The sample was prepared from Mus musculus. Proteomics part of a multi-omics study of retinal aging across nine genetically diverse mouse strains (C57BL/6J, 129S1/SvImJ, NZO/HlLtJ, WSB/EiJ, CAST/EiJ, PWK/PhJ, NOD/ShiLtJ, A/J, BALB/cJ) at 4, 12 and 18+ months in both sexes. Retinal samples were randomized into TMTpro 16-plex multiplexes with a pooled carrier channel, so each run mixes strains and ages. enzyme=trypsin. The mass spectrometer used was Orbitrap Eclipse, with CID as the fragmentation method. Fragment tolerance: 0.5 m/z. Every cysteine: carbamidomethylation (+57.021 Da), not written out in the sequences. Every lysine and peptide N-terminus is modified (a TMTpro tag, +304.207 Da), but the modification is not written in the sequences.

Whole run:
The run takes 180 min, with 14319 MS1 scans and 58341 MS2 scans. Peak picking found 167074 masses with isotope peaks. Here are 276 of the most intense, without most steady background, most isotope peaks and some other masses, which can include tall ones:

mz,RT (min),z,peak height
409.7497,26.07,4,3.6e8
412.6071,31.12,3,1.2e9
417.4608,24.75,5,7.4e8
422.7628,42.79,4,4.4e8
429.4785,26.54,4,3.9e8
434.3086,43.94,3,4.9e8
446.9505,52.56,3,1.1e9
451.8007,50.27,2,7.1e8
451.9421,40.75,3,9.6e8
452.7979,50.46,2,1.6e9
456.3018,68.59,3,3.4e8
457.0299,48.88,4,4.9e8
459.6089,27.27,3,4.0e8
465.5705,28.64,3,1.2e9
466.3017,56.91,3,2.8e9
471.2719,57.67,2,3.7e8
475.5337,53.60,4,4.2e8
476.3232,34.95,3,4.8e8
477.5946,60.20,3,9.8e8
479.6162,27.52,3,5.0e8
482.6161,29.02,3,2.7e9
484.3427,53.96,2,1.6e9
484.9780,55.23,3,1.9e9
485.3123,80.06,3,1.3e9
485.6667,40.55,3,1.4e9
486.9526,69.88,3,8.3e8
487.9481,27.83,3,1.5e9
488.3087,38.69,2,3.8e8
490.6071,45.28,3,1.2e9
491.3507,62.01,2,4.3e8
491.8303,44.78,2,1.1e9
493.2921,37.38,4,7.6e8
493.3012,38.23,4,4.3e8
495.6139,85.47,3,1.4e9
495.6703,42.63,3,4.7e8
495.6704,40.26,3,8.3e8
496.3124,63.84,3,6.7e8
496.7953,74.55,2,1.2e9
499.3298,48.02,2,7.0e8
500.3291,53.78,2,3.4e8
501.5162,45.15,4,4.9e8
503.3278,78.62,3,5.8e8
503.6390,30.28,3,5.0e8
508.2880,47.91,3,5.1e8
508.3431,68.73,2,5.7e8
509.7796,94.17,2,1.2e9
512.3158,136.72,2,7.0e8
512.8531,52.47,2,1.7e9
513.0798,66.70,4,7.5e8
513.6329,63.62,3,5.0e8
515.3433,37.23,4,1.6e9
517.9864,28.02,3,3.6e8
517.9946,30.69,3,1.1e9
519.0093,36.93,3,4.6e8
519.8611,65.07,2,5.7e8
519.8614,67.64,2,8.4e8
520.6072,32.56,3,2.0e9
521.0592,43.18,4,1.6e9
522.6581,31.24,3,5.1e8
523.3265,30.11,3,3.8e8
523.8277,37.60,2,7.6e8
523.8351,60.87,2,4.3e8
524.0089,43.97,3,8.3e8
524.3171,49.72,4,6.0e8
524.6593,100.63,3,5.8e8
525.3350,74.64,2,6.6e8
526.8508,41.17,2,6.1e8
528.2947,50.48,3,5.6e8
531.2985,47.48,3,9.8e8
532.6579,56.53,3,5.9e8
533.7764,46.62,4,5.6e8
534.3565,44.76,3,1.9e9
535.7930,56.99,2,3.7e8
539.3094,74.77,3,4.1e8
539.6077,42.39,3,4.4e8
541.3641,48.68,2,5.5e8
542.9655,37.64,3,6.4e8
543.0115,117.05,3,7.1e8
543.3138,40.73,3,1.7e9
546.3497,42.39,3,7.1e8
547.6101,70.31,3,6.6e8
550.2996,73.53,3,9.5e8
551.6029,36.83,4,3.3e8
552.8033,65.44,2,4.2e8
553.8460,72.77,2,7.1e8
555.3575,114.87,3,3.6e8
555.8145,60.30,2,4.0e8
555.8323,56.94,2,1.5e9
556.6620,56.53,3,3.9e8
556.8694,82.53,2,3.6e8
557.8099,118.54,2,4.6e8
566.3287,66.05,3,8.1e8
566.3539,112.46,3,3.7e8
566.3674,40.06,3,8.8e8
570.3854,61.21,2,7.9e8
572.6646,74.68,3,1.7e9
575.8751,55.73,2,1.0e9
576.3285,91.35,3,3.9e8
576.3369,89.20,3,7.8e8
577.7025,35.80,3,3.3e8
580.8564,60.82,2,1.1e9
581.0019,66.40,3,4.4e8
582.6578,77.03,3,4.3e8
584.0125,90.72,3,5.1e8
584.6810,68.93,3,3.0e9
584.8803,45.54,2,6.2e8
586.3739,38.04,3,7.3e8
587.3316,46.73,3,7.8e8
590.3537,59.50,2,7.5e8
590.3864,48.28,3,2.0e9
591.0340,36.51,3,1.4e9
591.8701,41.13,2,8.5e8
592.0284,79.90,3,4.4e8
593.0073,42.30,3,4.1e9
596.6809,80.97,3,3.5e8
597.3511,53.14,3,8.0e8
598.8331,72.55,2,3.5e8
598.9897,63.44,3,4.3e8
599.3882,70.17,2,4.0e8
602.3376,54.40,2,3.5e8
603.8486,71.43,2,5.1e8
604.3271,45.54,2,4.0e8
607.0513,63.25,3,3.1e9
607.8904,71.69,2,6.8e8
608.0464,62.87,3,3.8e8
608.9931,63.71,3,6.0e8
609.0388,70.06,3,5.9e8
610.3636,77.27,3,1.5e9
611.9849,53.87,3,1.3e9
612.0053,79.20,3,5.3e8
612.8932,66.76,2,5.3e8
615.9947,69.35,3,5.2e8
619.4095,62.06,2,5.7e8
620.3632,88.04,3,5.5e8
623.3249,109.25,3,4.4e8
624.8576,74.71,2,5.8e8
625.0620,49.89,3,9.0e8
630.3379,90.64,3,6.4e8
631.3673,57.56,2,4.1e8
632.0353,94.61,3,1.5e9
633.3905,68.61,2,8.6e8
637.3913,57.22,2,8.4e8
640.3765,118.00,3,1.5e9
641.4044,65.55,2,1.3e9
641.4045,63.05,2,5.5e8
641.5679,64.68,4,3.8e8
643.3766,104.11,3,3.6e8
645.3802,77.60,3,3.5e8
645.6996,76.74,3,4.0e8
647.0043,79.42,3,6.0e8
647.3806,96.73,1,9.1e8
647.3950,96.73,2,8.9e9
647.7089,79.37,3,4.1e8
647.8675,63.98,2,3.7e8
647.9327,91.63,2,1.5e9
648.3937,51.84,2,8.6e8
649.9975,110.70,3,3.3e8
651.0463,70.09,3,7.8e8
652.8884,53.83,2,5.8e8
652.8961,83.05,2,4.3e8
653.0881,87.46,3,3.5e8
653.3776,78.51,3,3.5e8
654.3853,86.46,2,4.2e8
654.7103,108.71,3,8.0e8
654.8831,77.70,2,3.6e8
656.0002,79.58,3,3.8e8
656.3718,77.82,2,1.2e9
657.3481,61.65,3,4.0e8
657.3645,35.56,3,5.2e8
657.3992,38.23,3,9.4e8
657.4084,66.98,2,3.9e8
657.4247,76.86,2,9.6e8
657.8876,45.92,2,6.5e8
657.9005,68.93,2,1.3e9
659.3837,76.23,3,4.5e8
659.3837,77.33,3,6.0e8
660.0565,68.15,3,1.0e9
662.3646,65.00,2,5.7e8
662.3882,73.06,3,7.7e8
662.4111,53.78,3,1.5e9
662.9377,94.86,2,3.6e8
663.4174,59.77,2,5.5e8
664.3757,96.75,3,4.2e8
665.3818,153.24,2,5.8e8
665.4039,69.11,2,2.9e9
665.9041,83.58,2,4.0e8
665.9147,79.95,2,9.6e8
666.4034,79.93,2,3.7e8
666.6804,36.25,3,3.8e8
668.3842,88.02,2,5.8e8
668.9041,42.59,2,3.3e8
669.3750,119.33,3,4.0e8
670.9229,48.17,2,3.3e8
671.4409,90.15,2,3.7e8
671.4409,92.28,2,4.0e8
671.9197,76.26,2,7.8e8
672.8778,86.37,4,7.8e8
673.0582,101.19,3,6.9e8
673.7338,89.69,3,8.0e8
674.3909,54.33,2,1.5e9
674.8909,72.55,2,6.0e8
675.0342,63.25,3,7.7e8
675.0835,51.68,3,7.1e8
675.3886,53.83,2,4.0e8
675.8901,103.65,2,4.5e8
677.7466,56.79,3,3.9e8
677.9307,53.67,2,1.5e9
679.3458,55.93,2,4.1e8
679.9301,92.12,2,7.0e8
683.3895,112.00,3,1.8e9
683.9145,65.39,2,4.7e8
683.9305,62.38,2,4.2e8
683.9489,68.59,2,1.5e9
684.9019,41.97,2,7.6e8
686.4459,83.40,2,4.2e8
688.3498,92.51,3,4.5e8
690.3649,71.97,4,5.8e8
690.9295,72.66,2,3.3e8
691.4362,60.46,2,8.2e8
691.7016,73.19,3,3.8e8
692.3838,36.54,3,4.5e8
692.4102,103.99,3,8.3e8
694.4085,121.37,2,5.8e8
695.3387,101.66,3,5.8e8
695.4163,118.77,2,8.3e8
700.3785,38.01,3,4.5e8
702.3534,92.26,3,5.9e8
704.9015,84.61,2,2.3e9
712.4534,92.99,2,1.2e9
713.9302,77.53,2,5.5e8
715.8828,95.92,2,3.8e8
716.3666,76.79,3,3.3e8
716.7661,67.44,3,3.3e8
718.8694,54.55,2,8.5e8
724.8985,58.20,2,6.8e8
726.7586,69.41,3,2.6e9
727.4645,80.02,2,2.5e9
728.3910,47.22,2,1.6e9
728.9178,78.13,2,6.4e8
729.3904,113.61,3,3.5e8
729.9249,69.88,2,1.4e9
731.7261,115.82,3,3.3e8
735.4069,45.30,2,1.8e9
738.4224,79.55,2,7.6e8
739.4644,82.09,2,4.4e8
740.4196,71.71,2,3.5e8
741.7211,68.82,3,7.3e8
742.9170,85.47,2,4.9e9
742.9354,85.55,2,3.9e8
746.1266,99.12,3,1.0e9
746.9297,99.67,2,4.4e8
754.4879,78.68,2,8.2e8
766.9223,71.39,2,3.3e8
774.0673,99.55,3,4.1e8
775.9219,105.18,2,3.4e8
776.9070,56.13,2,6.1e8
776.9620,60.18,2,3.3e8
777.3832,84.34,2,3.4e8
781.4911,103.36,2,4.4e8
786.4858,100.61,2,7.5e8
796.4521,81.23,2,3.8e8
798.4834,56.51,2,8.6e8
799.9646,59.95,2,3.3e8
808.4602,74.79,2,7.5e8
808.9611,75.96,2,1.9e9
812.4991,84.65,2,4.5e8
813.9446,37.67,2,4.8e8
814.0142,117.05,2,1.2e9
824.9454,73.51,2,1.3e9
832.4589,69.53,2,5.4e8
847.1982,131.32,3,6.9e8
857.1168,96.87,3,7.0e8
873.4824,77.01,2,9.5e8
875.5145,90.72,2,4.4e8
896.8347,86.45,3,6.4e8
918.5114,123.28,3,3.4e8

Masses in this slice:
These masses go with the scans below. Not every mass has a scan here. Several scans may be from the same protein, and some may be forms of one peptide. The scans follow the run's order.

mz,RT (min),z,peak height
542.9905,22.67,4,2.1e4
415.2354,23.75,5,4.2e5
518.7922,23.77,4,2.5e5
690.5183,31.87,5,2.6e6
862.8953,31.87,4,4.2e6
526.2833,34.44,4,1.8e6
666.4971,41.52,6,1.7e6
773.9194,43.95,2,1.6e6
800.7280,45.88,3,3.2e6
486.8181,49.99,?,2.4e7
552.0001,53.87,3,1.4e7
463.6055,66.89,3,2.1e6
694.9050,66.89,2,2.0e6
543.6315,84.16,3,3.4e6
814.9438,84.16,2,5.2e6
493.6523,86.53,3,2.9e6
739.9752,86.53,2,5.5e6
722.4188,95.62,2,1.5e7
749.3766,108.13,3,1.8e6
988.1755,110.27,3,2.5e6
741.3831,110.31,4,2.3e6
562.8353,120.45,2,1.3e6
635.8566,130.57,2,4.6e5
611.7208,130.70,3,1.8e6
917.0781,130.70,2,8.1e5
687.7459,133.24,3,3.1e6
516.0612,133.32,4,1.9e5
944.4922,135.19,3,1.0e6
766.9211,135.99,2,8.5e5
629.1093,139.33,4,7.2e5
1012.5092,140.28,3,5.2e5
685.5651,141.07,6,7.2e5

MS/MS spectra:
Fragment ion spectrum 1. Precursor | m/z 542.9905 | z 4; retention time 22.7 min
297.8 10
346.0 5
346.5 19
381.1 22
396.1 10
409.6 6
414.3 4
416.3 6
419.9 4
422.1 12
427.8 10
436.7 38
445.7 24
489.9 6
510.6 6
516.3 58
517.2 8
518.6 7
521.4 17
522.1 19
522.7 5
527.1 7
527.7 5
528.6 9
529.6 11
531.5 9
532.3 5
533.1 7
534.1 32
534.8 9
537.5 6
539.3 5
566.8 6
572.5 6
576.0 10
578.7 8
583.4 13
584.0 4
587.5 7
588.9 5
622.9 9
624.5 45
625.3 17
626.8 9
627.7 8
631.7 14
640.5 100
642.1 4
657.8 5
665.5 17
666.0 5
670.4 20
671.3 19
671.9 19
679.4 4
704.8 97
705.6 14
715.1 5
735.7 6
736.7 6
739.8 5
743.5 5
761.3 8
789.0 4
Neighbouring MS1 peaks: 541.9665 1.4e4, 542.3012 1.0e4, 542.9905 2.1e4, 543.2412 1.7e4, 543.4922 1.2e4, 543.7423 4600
Matched peaks: y3 +CSR 422.1 | y5 +SD 624.5 | y13++ 739.8 | b3++ +DRD 346.5 | b8++ 576.0 | b9++ +E 640.5 | b10++ +E 704.8 | b11+++ +H 516.3
Interpretation: DRDSEATAEEHSDCSR
Estimated probability: 99%
Protein: Centrosomal protein of 97 kDa (Cep97, Q9CZ62)

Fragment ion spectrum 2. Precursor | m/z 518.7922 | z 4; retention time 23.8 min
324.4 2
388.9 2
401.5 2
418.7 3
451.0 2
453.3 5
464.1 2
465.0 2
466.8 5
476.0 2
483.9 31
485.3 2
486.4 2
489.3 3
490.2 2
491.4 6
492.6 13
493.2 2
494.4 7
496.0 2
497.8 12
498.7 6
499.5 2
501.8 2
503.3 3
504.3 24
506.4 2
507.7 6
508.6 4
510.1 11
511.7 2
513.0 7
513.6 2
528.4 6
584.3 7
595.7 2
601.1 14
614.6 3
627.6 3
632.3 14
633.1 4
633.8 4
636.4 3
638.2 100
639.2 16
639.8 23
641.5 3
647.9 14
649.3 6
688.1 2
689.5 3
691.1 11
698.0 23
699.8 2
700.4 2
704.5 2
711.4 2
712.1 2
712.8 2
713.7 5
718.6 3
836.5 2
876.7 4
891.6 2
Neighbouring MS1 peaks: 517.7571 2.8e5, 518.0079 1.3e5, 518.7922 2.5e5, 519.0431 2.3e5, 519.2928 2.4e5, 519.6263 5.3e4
Matched peaks: b2 +AD 491.4 | b8++ 636.4 | b10+++ +PK 601.1 | y8-H2O++ 639.8
Interpretation: ADREEHTQPKPR
Estimated probability: 98%
Protein: LIM domain and actin-binding protein 1 (Lima1, Q9ERG0)

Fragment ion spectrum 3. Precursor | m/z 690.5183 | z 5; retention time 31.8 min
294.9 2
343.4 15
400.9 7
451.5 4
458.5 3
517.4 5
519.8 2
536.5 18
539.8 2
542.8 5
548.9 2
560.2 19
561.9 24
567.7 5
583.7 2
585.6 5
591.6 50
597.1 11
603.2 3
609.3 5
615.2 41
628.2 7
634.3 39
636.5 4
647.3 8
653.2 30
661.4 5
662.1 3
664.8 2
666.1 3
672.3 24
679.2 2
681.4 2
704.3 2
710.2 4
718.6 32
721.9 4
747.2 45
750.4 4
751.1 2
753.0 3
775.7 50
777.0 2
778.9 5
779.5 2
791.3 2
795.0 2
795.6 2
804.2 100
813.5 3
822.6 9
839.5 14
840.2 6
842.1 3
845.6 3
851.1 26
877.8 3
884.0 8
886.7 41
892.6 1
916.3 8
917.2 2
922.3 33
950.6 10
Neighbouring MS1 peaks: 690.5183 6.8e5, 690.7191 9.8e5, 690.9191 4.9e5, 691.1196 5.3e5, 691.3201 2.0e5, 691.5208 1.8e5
Matched peaks: y1 +K 451.5 | y3++ +PH 343.4 | y10++ 718.6 | y11++ +G 747.2 | y12++ +G 775.7 | y13++ +G 804.2 | y14++ +A 839.5 | b16++ 822.6 | b17++ +G 851.1 | b18++ +A 886.7 | b19++ +A 922.3 | b20++ +G 950.6
Interpretation: TENAGDQHGGGGGGGSGAAGGGGGENYDDPHK
Estimated probability: 99%
Protein: Heterogeneous nuclear ribonucleoprotein L (Hnrnpl, Q8R081)

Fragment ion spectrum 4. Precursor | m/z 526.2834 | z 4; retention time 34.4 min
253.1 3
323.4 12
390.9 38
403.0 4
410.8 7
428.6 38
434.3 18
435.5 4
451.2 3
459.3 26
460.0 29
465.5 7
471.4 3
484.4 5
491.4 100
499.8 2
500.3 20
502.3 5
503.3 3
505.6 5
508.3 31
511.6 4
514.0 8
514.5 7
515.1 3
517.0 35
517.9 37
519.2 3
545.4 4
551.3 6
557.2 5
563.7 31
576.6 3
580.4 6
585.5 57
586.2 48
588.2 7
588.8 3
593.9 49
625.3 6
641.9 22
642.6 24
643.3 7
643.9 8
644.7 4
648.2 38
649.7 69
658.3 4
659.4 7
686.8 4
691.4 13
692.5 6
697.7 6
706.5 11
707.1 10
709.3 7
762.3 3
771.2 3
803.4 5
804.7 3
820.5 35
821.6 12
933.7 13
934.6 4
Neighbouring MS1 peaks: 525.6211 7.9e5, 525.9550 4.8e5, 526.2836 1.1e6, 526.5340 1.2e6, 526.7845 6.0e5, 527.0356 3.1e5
Matched peaks: no ion series assigned
Interpretation: not identified

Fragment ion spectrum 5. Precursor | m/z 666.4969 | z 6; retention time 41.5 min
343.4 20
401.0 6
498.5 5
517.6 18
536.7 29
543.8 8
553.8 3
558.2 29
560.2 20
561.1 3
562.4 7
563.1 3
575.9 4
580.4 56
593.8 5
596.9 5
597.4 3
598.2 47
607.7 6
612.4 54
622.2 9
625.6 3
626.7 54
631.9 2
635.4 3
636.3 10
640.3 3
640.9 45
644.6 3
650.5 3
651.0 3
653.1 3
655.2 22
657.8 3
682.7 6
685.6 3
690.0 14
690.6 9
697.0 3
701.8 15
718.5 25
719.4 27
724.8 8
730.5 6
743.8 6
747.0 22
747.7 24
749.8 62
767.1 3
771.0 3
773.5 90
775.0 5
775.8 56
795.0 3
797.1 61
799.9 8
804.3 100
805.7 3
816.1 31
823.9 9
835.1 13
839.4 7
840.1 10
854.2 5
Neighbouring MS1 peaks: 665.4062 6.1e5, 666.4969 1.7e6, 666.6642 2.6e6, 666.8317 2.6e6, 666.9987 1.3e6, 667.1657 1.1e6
Compared with scan 3, this peptide measures about 545.38 Da heavier. Shared peaks include that scan's y3++, y10++ and y11++.
Matched peaks: y3++ +PHK 343.4 | y9++ 690.0 | y10++ +G 718.5 | y11++ +G 747.0 | b5++ 598.2 | b8++ +AGD 719.4 | b19+++ 749.8 | b21+++ +AA 797.1 | b22+++ +G 816.1 | b23+++ +G 835.1 | b17+++ or y21-H2O+++ 701.8
Interpretation: LKTENAGDQHGGGGGGGSGAAGGGGGENYDDPHK
Estimated probability: 95%
Protein: Heterogeneous nuclear ribonucleoprotein L (Hnrnpl, Q8R081)

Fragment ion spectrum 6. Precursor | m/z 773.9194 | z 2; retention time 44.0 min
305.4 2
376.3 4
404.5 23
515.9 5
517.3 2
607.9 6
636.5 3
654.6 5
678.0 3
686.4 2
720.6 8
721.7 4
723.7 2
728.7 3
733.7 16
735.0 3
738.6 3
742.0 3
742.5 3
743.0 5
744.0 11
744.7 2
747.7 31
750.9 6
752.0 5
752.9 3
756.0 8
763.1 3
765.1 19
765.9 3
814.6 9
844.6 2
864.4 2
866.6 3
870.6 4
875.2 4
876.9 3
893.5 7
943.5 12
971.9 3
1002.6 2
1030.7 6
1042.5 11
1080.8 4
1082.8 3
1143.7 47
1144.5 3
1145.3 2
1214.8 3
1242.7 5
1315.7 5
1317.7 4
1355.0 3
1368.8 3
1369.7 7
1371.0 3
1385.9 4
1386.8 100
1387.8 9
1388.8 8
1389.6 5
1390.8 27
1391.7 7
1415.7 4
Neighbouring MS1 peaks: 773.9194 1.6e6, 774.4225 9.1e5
Matched peaks: y5 517.3 | y6 +H 654.6 | y7 +C 814.6 | y8 +E 943.5 | y9 +V 1042.5 | y10 +T 1143.7 | b4 733.7 | b5 +C 893.5 | b6 +H 1030.7 | b8 +IA 1214.8 | b10-H2O 1355.0 | a1 376.3 | b1 or y4 404.5 | precursor-H2O++ 765.1 | y10 13C 1144.5
Interpretation: VTVECHIAGTR
Estimated probability: 99%
Protein: Sodium/potassium-transporting ATPase subunit beta-3 (Atp1b3, P97370)

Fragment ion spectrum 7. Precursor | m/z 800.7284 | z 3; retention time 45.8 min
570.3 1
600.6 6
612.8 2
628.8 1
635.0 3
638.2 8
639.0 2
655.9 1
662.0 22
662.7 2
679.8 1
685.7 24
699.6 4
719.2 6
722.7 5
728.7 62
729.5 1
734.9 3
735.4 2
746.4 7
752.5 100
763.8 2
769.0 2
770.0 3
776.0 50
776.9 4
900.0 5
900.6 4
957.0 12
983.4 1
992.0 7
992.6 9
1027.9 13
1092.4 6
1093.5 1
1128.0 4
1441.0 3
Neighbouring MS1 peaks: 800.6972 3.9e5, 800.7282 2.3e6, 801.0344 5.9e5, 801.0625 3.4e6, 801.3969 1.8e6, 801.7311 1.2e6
Matched peaks: b8++ 635.0 | b10++ +EA 734.9 | b14++ 900.0 | b15++ +L 957.0 | b15+++ 638.2 | b16++ +A 992.0 | b16+++ 662.0 | b17++ +A 1027.9 | b17+++ 685.7 | b18++ +E 1092.4 | b18+++ 728.7 | b19+++ +A 752.5 | b20+++ +A 776.0
Interpretation: RLQNGEHEEAGTGDLAAEAAG
Estimated probability: 99%
Protein: Guanylyl cyclase-activating protein 1 (Guca1a, P43081)

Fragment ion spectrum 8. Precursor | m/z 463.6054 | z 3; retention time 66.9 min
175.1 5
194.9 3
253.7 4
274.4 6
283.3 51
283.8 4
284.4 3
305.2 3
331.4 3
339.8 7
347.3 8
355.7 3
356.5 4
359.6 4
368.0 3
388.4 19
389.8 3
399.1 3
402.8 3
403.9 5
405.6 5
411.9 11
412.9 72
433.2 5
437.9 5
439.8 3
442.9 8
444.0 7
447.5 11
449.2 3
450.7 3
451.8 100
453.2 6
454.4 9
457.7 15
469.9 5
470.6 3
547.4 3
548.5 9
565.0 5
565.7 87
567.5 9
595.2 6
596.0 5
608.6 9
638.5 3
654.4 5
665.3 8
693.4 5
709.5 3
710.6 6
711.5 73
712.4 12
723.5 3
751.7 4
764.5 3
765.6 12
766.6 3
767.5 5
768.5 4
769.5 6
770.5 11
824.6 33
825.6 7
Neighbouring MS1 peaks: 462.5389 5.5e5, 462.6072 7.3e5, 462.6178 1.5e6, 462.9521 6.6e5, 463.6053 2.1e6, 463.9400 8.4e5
Matched peaks: y1 +K 451.8 | y2 +N 565.7 | y2++ 283.3 | y5++ +SGL 411.9 | b2 +FD 567.5 | b3 +S 654.4 | b4 +G 711.5 | b5 +L 824.6 | b5++ 412.9 | y2-NH3 548.5 | precursor-H2O+++ 457.7 | b4 13C 712.4 | b5 13C 825.6
Interpretation: FDSGLNK
Estimated probability: 98%
Protein: Sodium/potassium-transporting ATPase subunit beta-3 (Atp1b3, P97370)

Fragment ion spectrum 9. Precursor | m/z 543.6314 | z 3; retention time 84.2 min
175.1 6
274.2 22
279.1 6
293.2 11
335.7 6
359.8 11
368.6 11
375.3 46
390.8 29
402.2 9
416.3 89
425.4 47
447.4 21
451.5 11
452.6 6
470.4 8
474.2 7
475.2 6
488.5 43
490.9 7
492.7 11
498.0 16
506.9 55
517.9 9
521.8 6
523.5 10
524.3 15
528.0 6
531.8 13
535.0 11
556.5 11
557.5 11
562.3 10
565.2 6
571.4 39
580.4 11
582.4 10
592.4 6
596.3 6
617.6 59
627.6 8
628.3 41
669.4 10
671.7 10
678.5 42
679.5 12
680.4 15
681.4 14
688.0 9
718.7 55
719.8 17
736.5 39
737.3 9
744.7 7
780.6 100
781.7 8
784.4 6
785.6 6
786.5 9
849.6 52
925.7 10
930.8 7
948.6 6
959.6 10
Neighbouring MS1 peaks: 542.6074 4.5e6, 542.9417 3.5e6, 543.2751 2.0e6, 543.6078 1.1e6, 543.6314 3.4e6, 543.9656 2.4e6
Matched peaks: y1 +R 175.1 | y2 +V 274.2 | y3 +T 375.3 | y4 +L 488.5 | y5 +E 617.6 | y6 +Y 780.6 | y6++ 390.8 | y7++ +L 447.4 | y8++ +S 490.9 | b3 +TDA 592.4 | b5 +GS 736.5 | b6 +L 849.6 | b6++ 425.4 | b7++ +Y 506.9 | b8++ +E 571.4 | b9++ +L 628.3 | b10++ +T 678.5 | y4-H2O 470.4 | b6-H2O++ 416.3 | b7-H2O++ 498.0 | b5 13C 737.3 | y6 13C 781.7
Interpretation: TDAGSLYELTVR
Estimated probability: 99%
Protein: F-box only protein 2 (Fbxo2, Q80UW2)

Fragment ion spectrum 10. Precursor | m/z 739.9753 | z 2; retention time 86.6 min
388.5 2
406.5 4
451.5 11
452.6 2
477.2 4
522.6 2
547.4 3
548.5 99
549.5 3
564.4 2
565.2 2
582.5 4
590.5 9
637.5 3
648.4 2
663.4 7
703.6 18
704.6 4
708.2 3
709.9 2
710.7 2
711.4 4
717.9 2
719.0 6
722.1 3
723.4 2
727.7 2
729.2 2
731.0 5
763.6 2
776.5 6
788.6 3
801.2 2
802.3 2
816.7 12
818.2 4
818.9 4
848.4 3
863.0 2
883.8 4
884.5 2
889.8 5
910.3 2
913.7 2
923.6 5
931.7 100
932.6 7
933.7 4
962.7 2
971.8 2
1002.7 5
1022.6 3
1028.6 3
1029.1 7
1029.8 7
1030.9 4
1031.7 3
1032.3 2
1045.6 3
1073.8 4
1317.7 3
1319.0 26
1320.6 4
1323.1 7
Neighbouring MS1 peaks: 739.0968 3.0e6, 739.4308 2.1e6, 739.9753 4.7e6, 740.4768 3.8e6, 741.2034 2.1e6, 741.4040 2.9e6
Matched peaks: y1 +K 451.5 | y2 +P 548.5 | y3 +D 663.4 | y5 +LI 889.8 | y6 +L 1002.7 | y7 +A 1073.8 | b1 +T 406.5 | b3 +AL 590.5 | b4 +L 703.6 | b5 +I 816.7 | b6 +D 931.7 | b6-H2O 913.7 | precursor-H2O++ 731.0 | y1 13C 452.6 | y2 13C 549.5 | b4 13C 704.6 | b6 13C 932.6
Interpretation: TALLIDPK
Estimated probability: 99%
Protein: Puromycin-sensitive aminopeptidase (Npepps, Q11011)

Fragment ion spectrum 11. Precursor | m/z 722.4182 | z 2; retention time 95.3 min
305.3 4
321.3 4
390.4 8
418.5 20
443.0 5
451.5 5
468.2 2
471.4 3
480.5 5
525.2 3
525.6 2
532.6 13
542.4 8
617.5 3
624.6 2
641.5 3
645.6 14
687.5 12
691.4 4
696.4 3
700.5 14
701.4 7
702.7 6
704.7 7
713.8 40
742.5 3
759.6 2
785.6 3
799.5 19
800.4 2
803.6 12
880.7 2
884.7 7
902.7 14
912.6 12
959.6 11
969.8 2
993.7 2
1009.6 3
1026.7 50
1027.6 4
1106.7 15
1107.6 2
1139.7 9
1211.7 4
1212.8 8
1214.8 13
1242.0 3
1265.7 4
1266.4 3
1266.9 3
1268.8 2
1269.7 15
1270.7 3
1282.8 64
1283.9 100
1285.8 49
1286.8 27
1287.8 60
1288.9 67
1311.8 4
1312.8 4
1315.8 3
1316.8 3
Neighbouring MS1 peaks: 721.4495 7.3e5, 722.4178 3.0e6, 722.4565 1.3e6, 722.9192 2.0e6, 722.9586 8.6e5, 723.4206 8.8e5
Matched peaks: y4 542.4 | y5 +V 641.5 | y6 +T 742.5 | y7 +G 799.5 | y8 +L 912.6 | y9 +N 1026.7 | b1 +L 418.5 | b2 +N 532.6 | b3 +L 645.6 | b5 +GT 803.6 | b6 +V 902.7 | b7 +G 959.6 | b8 +F 1106.7 | b9 +Y 1269.7 | y9-NH3 1009.6 | b5-H2O 785.6 | b6-H2O 884.7 | a1 390.4 | a3 617.5 | precursor-H2O++ 713.8 | y7 13C 800.4 | y9 13C 1027.6 | b8 13C 1107.6 | b9 13C 1270.7
Interpretation: LNLGTVGFYR
Estimated probability: 99%
Protein: Puromycin-sensitive aminopeptidase (Npepps, Q11011)

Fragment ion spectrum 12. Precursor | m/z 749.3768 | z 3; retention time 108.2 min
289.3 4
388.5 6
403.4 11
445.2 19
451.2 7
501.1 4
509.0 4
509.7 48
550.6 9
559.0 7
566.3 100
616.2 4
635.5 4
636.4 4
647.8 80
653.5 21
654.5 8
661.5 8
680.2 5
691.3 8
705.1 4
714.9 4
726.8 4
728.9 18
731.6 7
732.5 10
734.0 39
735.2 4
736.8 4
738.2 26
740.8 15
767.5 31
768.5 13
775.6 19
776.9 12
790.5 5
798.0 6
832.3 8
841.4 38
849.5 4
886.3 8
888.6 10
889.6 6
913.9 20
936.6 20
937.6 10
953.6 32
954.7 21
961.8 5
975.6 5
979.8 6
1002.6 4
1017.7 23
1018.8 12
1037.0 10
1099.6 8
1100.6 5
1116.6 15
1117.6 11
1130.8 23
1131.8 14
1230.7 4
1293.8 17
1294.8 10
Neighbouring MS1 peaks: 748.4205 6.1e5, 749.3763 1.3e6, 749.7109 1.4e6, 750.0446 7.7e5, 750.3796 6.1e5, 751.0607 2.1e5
Matched peaks: y2 +NR 289.3 | y3 +N 403.4 | y5 +SY 653.5 | y6 +N 767.5 | y7 +W 953.6 | y8 +Y 1116.6 | y8++ 559.0 | y10++ +EL 680.2 | b3 +NLE 661.5 | b4 +N 775.6 | b5 +I 888.6 | b6 +E 1017.7 | b6++ 509.7 | b7 +L 1130.8 | b8 +Y 1293.8 | b8++ 647.8 | b9++ +W 740.8 | b11++ +NS 841.4 | b13++ +YN 979.8 | b14++ +N 1037.0 | y5-H2O 635.5 | y7-NH3 936.6 | y8-NH3 1099.6 | b9-H2O++ 731.6 | y4 or b7++ 566.3 | y5 13C 654.5 | y6 13C 768.5 | b5 13C 889.6 | y7-NH3 13C 937.6 | y7 13C 954.7 | b6 13C 1018.8 | y8-NH3 13C 1100.6 | y8 13C 1117.6 | b7 13C 1131.8 | b8 13C 1294.8
Interpretation: NLENIELYWNSYNNR
Estimated probability: 99%
Protein: Protein NDRG2 (Ndrg2, Q9QYG0)

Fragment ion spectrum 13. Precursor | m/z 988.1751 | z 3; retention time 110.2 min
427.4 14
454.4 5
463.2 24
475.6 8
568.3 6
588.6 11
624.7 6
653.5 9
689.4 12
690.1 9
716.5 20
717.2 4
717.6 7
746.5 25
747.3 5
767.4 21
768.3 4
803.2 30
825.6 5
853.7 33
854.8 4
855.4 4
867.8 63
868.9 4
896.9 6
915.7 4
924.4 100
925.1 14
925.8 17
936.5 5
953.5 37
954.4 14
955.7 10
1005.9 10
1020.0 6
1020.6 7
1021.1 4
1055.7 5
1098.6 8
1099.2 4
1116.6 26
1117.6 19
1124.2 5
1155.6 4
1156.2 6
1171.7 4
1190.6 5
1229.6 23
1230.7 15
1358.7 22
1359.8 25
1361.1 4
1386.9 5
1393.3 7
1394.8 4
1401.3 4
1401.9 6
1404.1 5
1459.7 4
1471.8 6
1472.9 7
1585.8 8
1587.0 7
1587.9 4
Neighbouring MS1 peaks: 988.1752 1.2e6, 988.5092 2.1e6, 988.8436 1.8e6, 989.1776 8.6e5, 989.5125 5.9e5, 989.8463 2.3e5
Against scan 12, this peptide measures about 716.39 Da heavier. Recurring here: scan 12's y5, y6, y7 and y8. Shifted by that mass, divided by the ion's charge: scan 12's b8++ to 1005.9 (b15++ here), b14++ to 1394.8 (b21++ here).
Matched peaks: y5 653.5 | y6 +N 767.4 | y7 +W 953.5 | y8 +Y 1116.6 | y9 +L 1229.6 | y10 +E 1358.7 | y11 +I 1471.8 | y12 +N 1585.8 | y16++ 1020.0 | y17++ +A 1055.7 | y18++ +H 1124.2 | b3 +GII 588.6 | b4 +Q 716.5 | b5 +H 853.7 | b5++ 427.4 | b6++ +A 463.2 | b10++ 689.4 | b11++ +N 746.5 | b12++ +I 803.2 | b14++ +EL 924.4 | b15++ +Y 1005.9 | b17++ +WN 1155.6 | b21++ 1394.8 | y7-NH3 936.5 | b10-H2O 1359.8 | a5 825.6 | b13++ or y21+++ 867.8 | y8-H2O or b16++ 1098.6 | y6 13C 768.3 | b5 13C 854.8 | y7 13C 954.4 | y8 13C 1117.6 | y9 13C 1230.7 | y11 13C 1472.9
Interpretation: GIIQHAPNLENIELYWNSYNNR
Estimated probability: 99%
Protein: Protein NDRG2 (Ndrg2, Q9QYG0)

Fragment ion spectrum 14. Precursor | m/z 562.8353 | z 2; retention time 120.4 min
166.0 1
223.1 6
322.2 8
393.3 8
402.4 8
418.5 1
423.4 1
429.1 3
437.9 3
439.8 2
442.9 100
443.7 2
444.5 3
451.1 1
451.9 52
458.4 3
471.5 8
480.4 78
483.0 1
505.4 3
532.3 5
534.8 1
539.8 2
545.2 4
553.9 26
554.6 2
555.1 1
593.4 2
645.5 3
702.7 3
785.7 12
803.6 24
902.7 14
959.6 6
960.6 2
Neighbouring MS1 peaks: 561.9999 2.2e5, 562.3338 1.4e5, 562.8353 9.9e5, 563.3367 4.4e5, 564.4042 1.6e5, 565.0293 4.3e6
Relative to scan 11, the neutral mass is about 319.17 Da lighter. The peaks in common include scan 11's b2, b3, b5, b6 and b7. Shifted by that mass: scan 11's y4 to 223.1 (y2 here), y5 to 322.2 (y3 here), y7 to 480.4 (y5 here), y8 to 593.4 (y6 here).
Matched peaks: y2 +GF 223.1 | y3 +V 322.2 | y5 +GT 480.4 | y6 +L 593.4 | b2 +LN 532.3 | b3 +L 645.5 | b4 +G 702.7 | b5 +T 803.6 | b6 +V 902.7 | b7 +G 959.6 | precursor-H2O++ 553.9 | b7 13C 960.6
Interpretation: LNLGTVGF
Estimated probability: 99%
Protein: Puromycin-sensitive aminopeptidase (Npepps, Q11011)

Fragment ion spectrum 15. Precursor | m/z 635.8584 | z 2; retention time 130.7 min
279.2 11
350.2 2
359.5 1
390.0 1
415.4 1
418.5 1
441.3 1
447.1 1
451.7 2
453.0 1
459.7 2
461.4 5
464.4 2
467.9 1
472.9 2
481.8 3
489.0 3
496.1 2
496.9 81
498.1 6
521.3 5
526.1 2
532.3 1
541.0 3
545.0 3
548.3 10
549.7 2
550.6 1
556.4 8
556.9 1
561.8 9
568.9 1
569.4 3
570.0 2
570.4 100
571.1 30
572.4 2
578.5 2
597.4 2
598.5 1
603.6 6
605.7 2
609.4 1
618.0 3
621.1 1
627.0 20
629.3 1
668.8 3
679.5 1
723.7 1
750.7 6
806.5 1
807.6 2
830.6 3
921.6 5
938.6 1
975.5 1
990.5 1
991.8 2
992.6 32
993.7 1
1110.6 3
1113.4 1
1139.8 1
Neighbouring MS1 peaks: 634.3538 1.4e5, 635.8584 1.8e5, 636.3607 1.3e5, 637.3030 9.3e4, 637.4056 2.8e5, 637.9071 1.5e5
Matched peaks: y2 +FL 279.2 | y5 +GNA 521.3 | b3 +LNA 603.6 | b4 +F 750.7 | b6 +GN 921.6 | b7 +A 992.6 | precursor-H2O++ 627.0 | b7 13C 993.7
Interpretation: LNAFGNAFL
Estimated probability: 99%
Protein: EH domain-containing protein 3 (Ehd3, Q9QXY6) (or a close relative)

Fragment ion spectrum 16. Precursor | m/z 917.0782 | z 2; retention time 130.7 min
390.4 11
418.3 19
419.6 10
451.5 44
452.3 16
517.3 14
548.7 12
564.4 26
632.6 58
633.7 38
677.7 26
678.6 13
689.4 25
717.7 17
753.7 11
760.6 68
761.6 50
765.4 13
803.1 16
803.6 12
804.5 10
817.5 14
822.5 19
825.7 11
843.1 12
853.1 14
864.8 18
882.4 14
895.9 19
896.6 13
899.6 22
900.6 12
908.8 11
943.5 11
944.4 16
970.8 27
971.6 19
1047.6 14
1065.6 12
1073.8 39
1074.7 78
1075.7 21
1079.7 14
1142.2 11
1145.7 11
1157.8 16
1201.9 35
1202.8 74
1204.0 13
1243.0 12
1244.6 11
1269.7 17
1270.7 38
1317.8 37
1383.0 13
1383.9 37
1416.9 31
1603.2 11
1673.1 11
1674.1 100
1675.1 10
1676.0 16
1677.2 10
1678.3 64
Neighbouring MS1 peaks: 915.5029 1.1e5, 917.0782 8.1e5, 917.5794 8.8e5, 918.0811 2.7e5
Matched peaks: y1 +K 451.5 | y2 +L 564.4 | y3 +L 677.7 | y6 +PLW 1073.8 | y8 +GA 1201.9 | b1 +L 418.3 | b2 +V 517.3 | b3 +D 632.6 | b4 +G 689.4 | b5 +A 760.6 | b7 +PL 970.8 | b9 +WL 1269.7 | b10 +L 1383.0 | a1 390.4 | y1 13C 452.3 | y3 13C 678.6
Interpretation: LVDGAPLWLLK
Estimated probability: 99%
Protein: F-box only protein 2 (Fbxo2, Q80UW2)

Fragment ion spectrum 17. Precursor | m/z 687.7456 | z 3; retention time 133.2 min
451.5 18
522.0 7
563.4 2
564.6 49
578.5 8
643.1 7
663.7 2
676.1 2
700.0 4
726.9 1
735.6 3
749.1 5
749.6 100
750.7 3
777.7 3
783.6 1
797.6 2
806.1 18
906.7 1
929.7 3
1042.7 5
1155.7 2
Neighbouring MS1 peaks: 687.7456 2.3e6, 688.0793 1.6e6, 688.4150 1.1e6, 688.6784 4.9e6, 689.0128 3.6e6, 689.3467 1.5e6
Matched peaks: y1 +K 451.5 | y2 +I 564.6 | y3 +V 663.7 | y4 +N 777.7 | y5 +E 906.7 | b5 929.7 | b6 +I 1042.7 | b6++ 522.0 | b7 +L 1155.7 | b7++ 578.5 | b8++ +E 643.1 | b9++ +N 700.0 | b10++ +V 749.6 | b11++ +I 806.1
Interpretation: YYGLQILENVIK
Estimated probability: 99%
Protein: Exportin-1 (Xpo1, Q6P5F9)

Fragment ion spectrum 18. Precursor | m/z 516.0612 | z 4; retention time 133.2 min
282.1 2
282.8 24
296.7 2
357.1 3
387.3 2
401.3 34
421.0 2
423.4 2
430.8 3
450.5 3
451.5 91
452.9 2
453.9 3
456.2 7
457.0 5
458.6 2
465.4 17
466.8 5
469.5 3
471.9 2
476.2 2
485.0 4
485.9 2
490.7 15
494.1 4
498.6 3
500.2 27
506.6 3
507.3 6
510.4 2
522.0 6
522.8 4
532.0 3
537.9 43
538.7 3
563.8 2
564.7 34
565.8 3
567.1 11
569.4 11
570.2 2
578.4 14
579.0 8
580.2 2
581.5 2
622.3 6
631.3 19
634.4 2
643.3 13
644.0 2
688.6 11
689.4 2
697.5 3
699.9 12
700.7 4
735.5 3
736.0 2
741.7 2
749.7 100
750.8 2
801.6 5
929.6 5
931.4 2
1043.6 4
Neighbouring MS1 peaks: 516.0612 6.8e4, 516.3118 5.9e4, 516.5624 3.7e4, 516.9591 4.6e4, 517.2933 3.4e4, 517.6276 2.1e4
The same neutral mass as scan 17, in a different charge state and at about the same time. Recurring here: that scan's b5, b6++, b7++, b8++, b9++, b10++, y1 and y2.
Matched peaks: y1 +K 451.5 | y2 +I 564.7 | y2++ 282.8 | y7++ 567.1 | y8++ +Q 631.3 | b3 +YYG 688.6 | b4 +L 801.6 | b4++ 401.3 | b5 +Q 929.6 | b5++ 465.4 | b6++ +I 522.0 | b7++ +L 578.4 | b8++ +E 643.3 | b9++ +N 699.9 | b10++ +V 749.7 | b7-H2O++ 569.4 | y2 13C 565.8 | b3 13C 689.4
Interpretation: YYGLQILENVIK
Estimated probability: 99%
Protein: Exportin-1 (Xpo1, Q6P5F9)

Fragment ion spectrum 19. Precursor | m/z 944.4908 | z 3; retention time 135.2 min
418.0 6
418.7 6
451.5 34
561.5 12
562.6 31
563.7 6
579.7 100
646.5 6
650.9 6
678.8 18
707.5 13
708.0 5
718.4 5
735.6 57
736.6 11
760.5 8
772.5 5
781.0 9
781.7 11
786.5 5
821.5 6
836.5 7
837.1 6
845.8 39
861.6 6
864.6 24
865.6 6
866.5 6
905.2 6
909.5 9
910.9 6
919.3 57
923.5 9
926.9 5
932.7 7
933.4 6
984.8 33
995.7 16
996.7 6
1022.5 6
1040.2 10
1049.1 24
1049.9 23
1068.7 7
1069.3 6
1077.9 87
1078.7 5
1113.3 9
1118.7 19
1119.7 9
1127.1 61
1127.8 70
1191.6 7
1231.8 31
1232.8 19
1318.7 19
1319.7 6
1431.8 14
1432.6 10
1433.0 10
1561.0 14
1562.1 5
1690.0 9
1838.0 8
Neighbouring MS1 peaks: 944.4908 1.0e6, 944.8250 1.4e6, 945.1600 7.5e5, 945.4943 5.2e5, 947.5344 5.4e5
Matched peaks: y1 +K 451.5 | y2 +Q 579.7 | y4 +GV 735.6 | y5 +E 864.6 | y6 +M 995.7 | b3 +IDI 646.5 | b4 +N 760.5 | b6 +GD 932.7 | b8 +GE 1118.7 | b9 +L 1231.8 | b10 +S 1318.7 | b11 +L 1431.8 | b12 +E 1561.0 | b12++ 781.0 | b13 +E 1690.0 | b13++ 845.8 | b14++ +F 919.3 | b15++ +M 984.8 | b16++ +E 1049.1 | b17++ +G 1077.9 | b18++ +V 1127.1 | y2-H2O 561.5 | b10-H2O++ 650.9 | b11-H2O++ 707.5 | b13-H2O++ 836.5 | b16-H2O++ 1040.2 | b17-H2O++ 1068.7 | y4 13C 736.6 | y5 13C 865.6 | y6 13C 996.7 | b8 13C 1119.7 | b9 13C 1232.8 | b10 13C 1319.7 | b12 13C 1562.1
Interpretation: IDINGDGELSLEEFMEGVQK
Estimated probability: 99%
Protein: Guanylyl cyclase-activating protein 1 (Guca1a, P43081)

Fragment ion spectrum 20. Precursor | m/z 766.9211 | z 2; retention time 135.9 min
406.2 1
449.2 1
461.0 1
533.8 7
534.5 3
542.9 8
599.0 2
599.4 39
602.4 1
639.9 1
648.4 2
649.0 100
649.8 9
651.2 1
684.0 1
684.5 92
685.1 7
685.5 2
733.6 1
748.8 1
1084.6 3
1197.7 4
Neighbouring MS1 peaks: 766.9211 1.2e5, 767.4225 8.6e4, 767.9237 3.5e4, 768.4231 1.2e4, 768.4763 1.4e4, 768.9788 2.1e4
Matched peaks: b1 +T 406.2 | b3 +PV 602.4 | b7 1084.6 | b7++ 542.9 | b8 +L 1197.7
Interpretation: TPVMSTYLVAF
Estimated probability: 90%
Protein: Puromycin-sensitive aminopeptidase (Npepps, Q11011)

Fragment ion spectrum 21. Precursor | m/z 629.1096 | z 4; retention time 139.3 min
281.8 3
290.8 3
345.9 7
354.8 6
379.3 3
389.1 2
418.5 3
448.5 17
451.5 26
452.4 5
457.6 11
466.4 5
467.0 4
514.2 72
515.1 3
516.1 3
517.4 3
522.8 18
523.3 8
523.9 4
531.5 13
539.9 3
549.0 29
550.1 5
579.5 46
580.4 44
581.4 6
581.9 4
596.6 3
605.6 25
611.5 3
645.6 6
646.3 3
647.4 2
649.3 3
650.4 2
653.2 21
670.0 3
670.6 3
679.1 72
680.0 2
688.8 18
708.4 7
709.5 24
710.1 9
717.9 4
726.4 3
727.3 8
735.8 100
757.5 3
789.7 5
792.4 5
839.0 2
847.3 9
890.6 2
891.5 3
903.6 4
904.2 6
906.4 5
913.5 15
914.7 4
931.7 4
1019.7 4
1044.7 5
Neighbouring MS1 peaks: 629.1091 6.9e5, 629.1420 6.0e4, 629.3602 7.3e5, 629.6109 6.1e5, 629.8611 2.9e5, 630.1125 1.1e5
Matched peaks: y1 +K 451.5 | y3 +QE 708.4 | y6++ +CDL 549.0 | y7++ +L 605.6 | y8++ +F 679.1 | y9++ +L 735.8 | b2 +IL 531.5 | b4 +PE 757.5 | b6 +SS 931.7 | b7 +I 1044.7 | b7++ 522.8 | b8++ +L 579.5 | b9++ +F 653.2 | b10++ +L 709.5 | b12++ +CD 847.3 | b6-H2O 913.5 | y1 13C 452.4 | b6-H2O 13C 914.7
Interpretation: ILPESSILFLCDLQEK
Estimated probability: 99%
Protein: Isochorismatase domain-containing protein 2A (Isoc2a, P85094)

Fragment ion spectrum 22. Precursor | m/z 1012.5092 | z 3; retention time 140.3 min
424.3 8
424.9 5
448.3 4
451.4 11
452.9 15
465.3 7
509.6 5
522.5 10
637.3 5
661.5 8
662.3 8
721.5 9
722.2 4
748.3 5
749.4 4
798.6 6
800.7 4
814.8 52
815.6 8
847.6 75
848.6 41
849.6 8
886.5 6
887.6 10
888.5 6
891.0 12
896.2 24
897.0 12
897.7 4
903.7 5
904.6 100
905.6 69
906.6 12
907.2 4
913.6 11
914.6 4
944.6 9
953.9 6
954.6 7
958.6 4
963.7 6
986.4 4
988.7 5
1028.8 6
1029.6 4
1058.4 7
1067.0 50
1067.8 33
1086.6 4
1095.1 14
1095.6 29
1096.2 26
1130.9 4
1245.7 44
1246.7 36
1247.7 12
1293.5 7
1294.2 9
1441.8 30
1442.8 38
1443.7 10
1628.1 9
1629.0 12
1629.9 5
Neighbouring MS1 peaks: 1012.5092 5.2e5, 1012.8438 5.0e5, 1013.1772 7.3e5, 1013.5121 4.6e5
Matched peaks: y1 +K 451.4 | y2 +A 522.5 | y5 +PLD 847.6 | y5++ 424.3 | y6 +G 904.6 | y6++ 452.9 | y7++ +I 509.6 | y8 +I 1130.9 | b1 +C 465.3 | b5 913.6 | b8 +DGC 1245.7 | b10 +PV 1441.8 | b10++ 721.5 | b11++ +W 814.8 | b15++ 1067.0 | b16++ +G 1095.1 | b20++ 1293.5 | b13-H2O++ 944.6 | y13++ or b12++ 896.2 | y5 13C 848.6 | y6 13C 905.6 | b5 13C 914.6 | b8 13C 1246.7
Interpretation: CGYDLDGCPVWYDIIGPLDAK
Estimated probability: 99%
Protein: SEC14-like protein 2 (Sec14l2, Q99J08)

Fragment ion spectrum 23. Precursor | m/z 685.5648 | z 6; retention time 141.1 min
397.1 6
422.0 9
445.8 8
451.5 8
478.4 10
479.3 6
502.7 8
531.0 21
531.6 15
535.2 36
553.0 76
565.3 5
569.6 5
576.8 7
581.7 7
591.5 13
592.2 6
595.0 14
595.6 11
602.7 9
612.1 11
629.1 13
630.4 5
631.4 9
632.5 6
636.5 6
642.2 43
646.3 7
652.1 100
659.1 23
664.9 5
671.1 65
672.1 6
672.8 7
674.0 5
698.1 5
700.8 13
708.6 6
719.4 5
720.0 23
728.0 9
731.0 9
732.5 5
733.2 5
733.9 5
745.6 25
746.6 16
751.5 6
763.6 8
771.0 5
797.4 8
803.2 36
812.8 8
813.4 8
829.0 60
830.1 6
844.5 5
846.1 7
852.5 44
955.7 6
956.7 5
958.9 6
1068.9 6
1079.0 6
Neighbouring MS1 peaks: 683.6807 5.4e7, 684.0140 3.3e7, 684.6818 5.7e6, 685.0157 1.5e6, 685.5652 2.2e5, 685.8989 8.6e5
Matched peaks: y1 +K 451.5 | y6++ 502.7 | y7++ +G 531.0 | y8++ +Q 595.0 | y10++ +GA 659.1 | y13++ +PEL 829.0 | y16+++ +PTV 652.1 | y17+++ +G 671.1 | y21+++ 803.2 | b2 +LL 531.6 | b4 +DV 745.6 | b5++ +P 422.0 | b6 +I 955.7 | b6++ 478.4 | b7 +L 1068.9 | b7++ 535.2 | b8++ +L 591.5 | b9++ +T 642.2
Interpretation: LLDVPILLTEQYPEGLGPTVPELGAQGIRPVSK
Estimated probability: 99%
Protein: Isochorismatase domain-containing protein 2A (Isoc2a, P85094)

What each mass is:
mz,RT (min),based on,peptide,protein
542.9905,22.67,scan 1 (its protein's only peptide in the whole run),DRDSEATAEEHSDCSR,Cep97 (rests on one peptide)
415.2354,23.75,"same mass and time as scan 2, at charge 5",ADREEHTQPKPR,Lima1
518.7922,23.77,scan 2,ADREEHTQPKPR,Lima1
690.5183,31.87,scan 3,TENAGDQHGGGGGGGSGAAGGGGGENYDDPHK,Hnrnpl
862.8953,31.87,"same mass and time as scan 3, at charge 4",TENAGDQHGGGGGGGSGAAGGGGGENYDDPHK,Hnrnpl
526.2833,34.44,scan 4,unknown,-
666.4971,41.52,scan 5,LKTENAGDQHGGGGGGGSGAAGGGGGENYDDPHK,Hnrnpl
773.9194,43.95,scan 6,VTVECHIAGTR,Atp1b3
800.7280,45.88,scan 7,RLQNGEHEEAGTGDLAAEAAG,Guca1a
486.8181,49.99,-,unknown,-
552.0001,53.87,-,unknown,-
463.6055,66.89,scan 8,FDSGLNK,Atp1b3
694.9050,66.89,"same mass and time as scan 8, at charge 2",FDSGLNK,Atp1b3
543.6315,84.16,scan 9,TDAGSLYELTVR,Fbxo2
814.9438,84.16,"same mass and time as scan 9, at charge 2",TDAGSLYELTVR,Fbxo2
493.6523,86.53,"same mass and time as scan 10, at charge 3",TALLIDPK,Npepps
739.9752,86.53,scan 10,TALLIDPK,Npepps
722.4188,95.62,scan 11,LNLGTVGFYR,Npepps
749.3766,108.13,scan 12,NLENIELYWNSYNNR,Ndrg2
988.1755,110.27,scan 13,GIIQHAPNLENIELYWNSYNNR,Ndrg2
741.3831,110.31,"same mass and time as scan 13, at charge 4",GIIQHAPNLENIELYWNSYNNR,Ndrg2
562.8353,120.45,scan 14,LNLGTVGF,Npepps
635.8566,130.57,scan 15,LNAFGNAFL,Ehd3 (or a close relative)
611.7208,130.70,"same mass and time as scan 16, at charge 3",LVDGAPLWLLK,Fbxo2
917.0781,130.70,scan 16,LVDGAPLWLLK,Fbxo2
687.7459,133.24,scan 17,YYGLQILENVIK,Xpo1
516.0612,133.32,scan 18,YYGLQILENVIK,Xpo1
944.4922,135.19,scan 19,IDINGDGELSLEEFMEGVQK,Guca1a
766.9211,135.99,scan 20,TPVMSTYLVAF,Npepps
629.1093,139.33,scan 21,ILPESSILFLCDLQEK,Isoc2a
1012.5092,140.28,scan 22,CGYDLDGCPVWYDIIGPLDAK,Sec14l2
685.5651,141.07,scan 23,LLDVPILLTEQYPEGLGPTVPELGAQGIRPVSK,Isoc2a

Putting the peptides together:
- Scans 3 and 5: 2 peptides of Heterogeneous nuclear ribonucleoprotein L (Hnrnpl, Q8R081). These scans cover residues 61-94 of its 586 residues.
- Scans 6 and 8: 2 peptides of Sodium/potassium-transporting ATPase subunit beta-3 (Atp1b3, P97370). These scans cover residues 236-242 and 245-255 of its 278 residues.
- Scans 7 and 19: 2 peptides of Guanylyl cyclase-activating protein 1 (Guca1a, P43081). These scans cover residues 143-162 and 182-202 of its 202 residues.
- Scans 9 and 16: 2 peptides of F-box only protein 2 (Fbxo2, Q80UW2). These scans cover residues 85-95 and 215-226 of its 297 residues.
- Scans 10, 11, 14 and 20: 4 peptides of Puromycin-sensitive aminopeptidase (Npepps, Q11011). These scans cover residues 239-249, 330-337 and 582-591 of its 920 residues.
- Scans 12 and 13: 2 peptides of Protein NDRG2 (Ndrg2, Q9QYG0). These scans cover residues 219-240 of its 371 residues.
- Scans 21 and 23: 2 peptides of Isochorismatase domain-containing protein 2A (Isoc2a, P85094). These scans cover residues 11-26 and 50-82 of its 206 residues.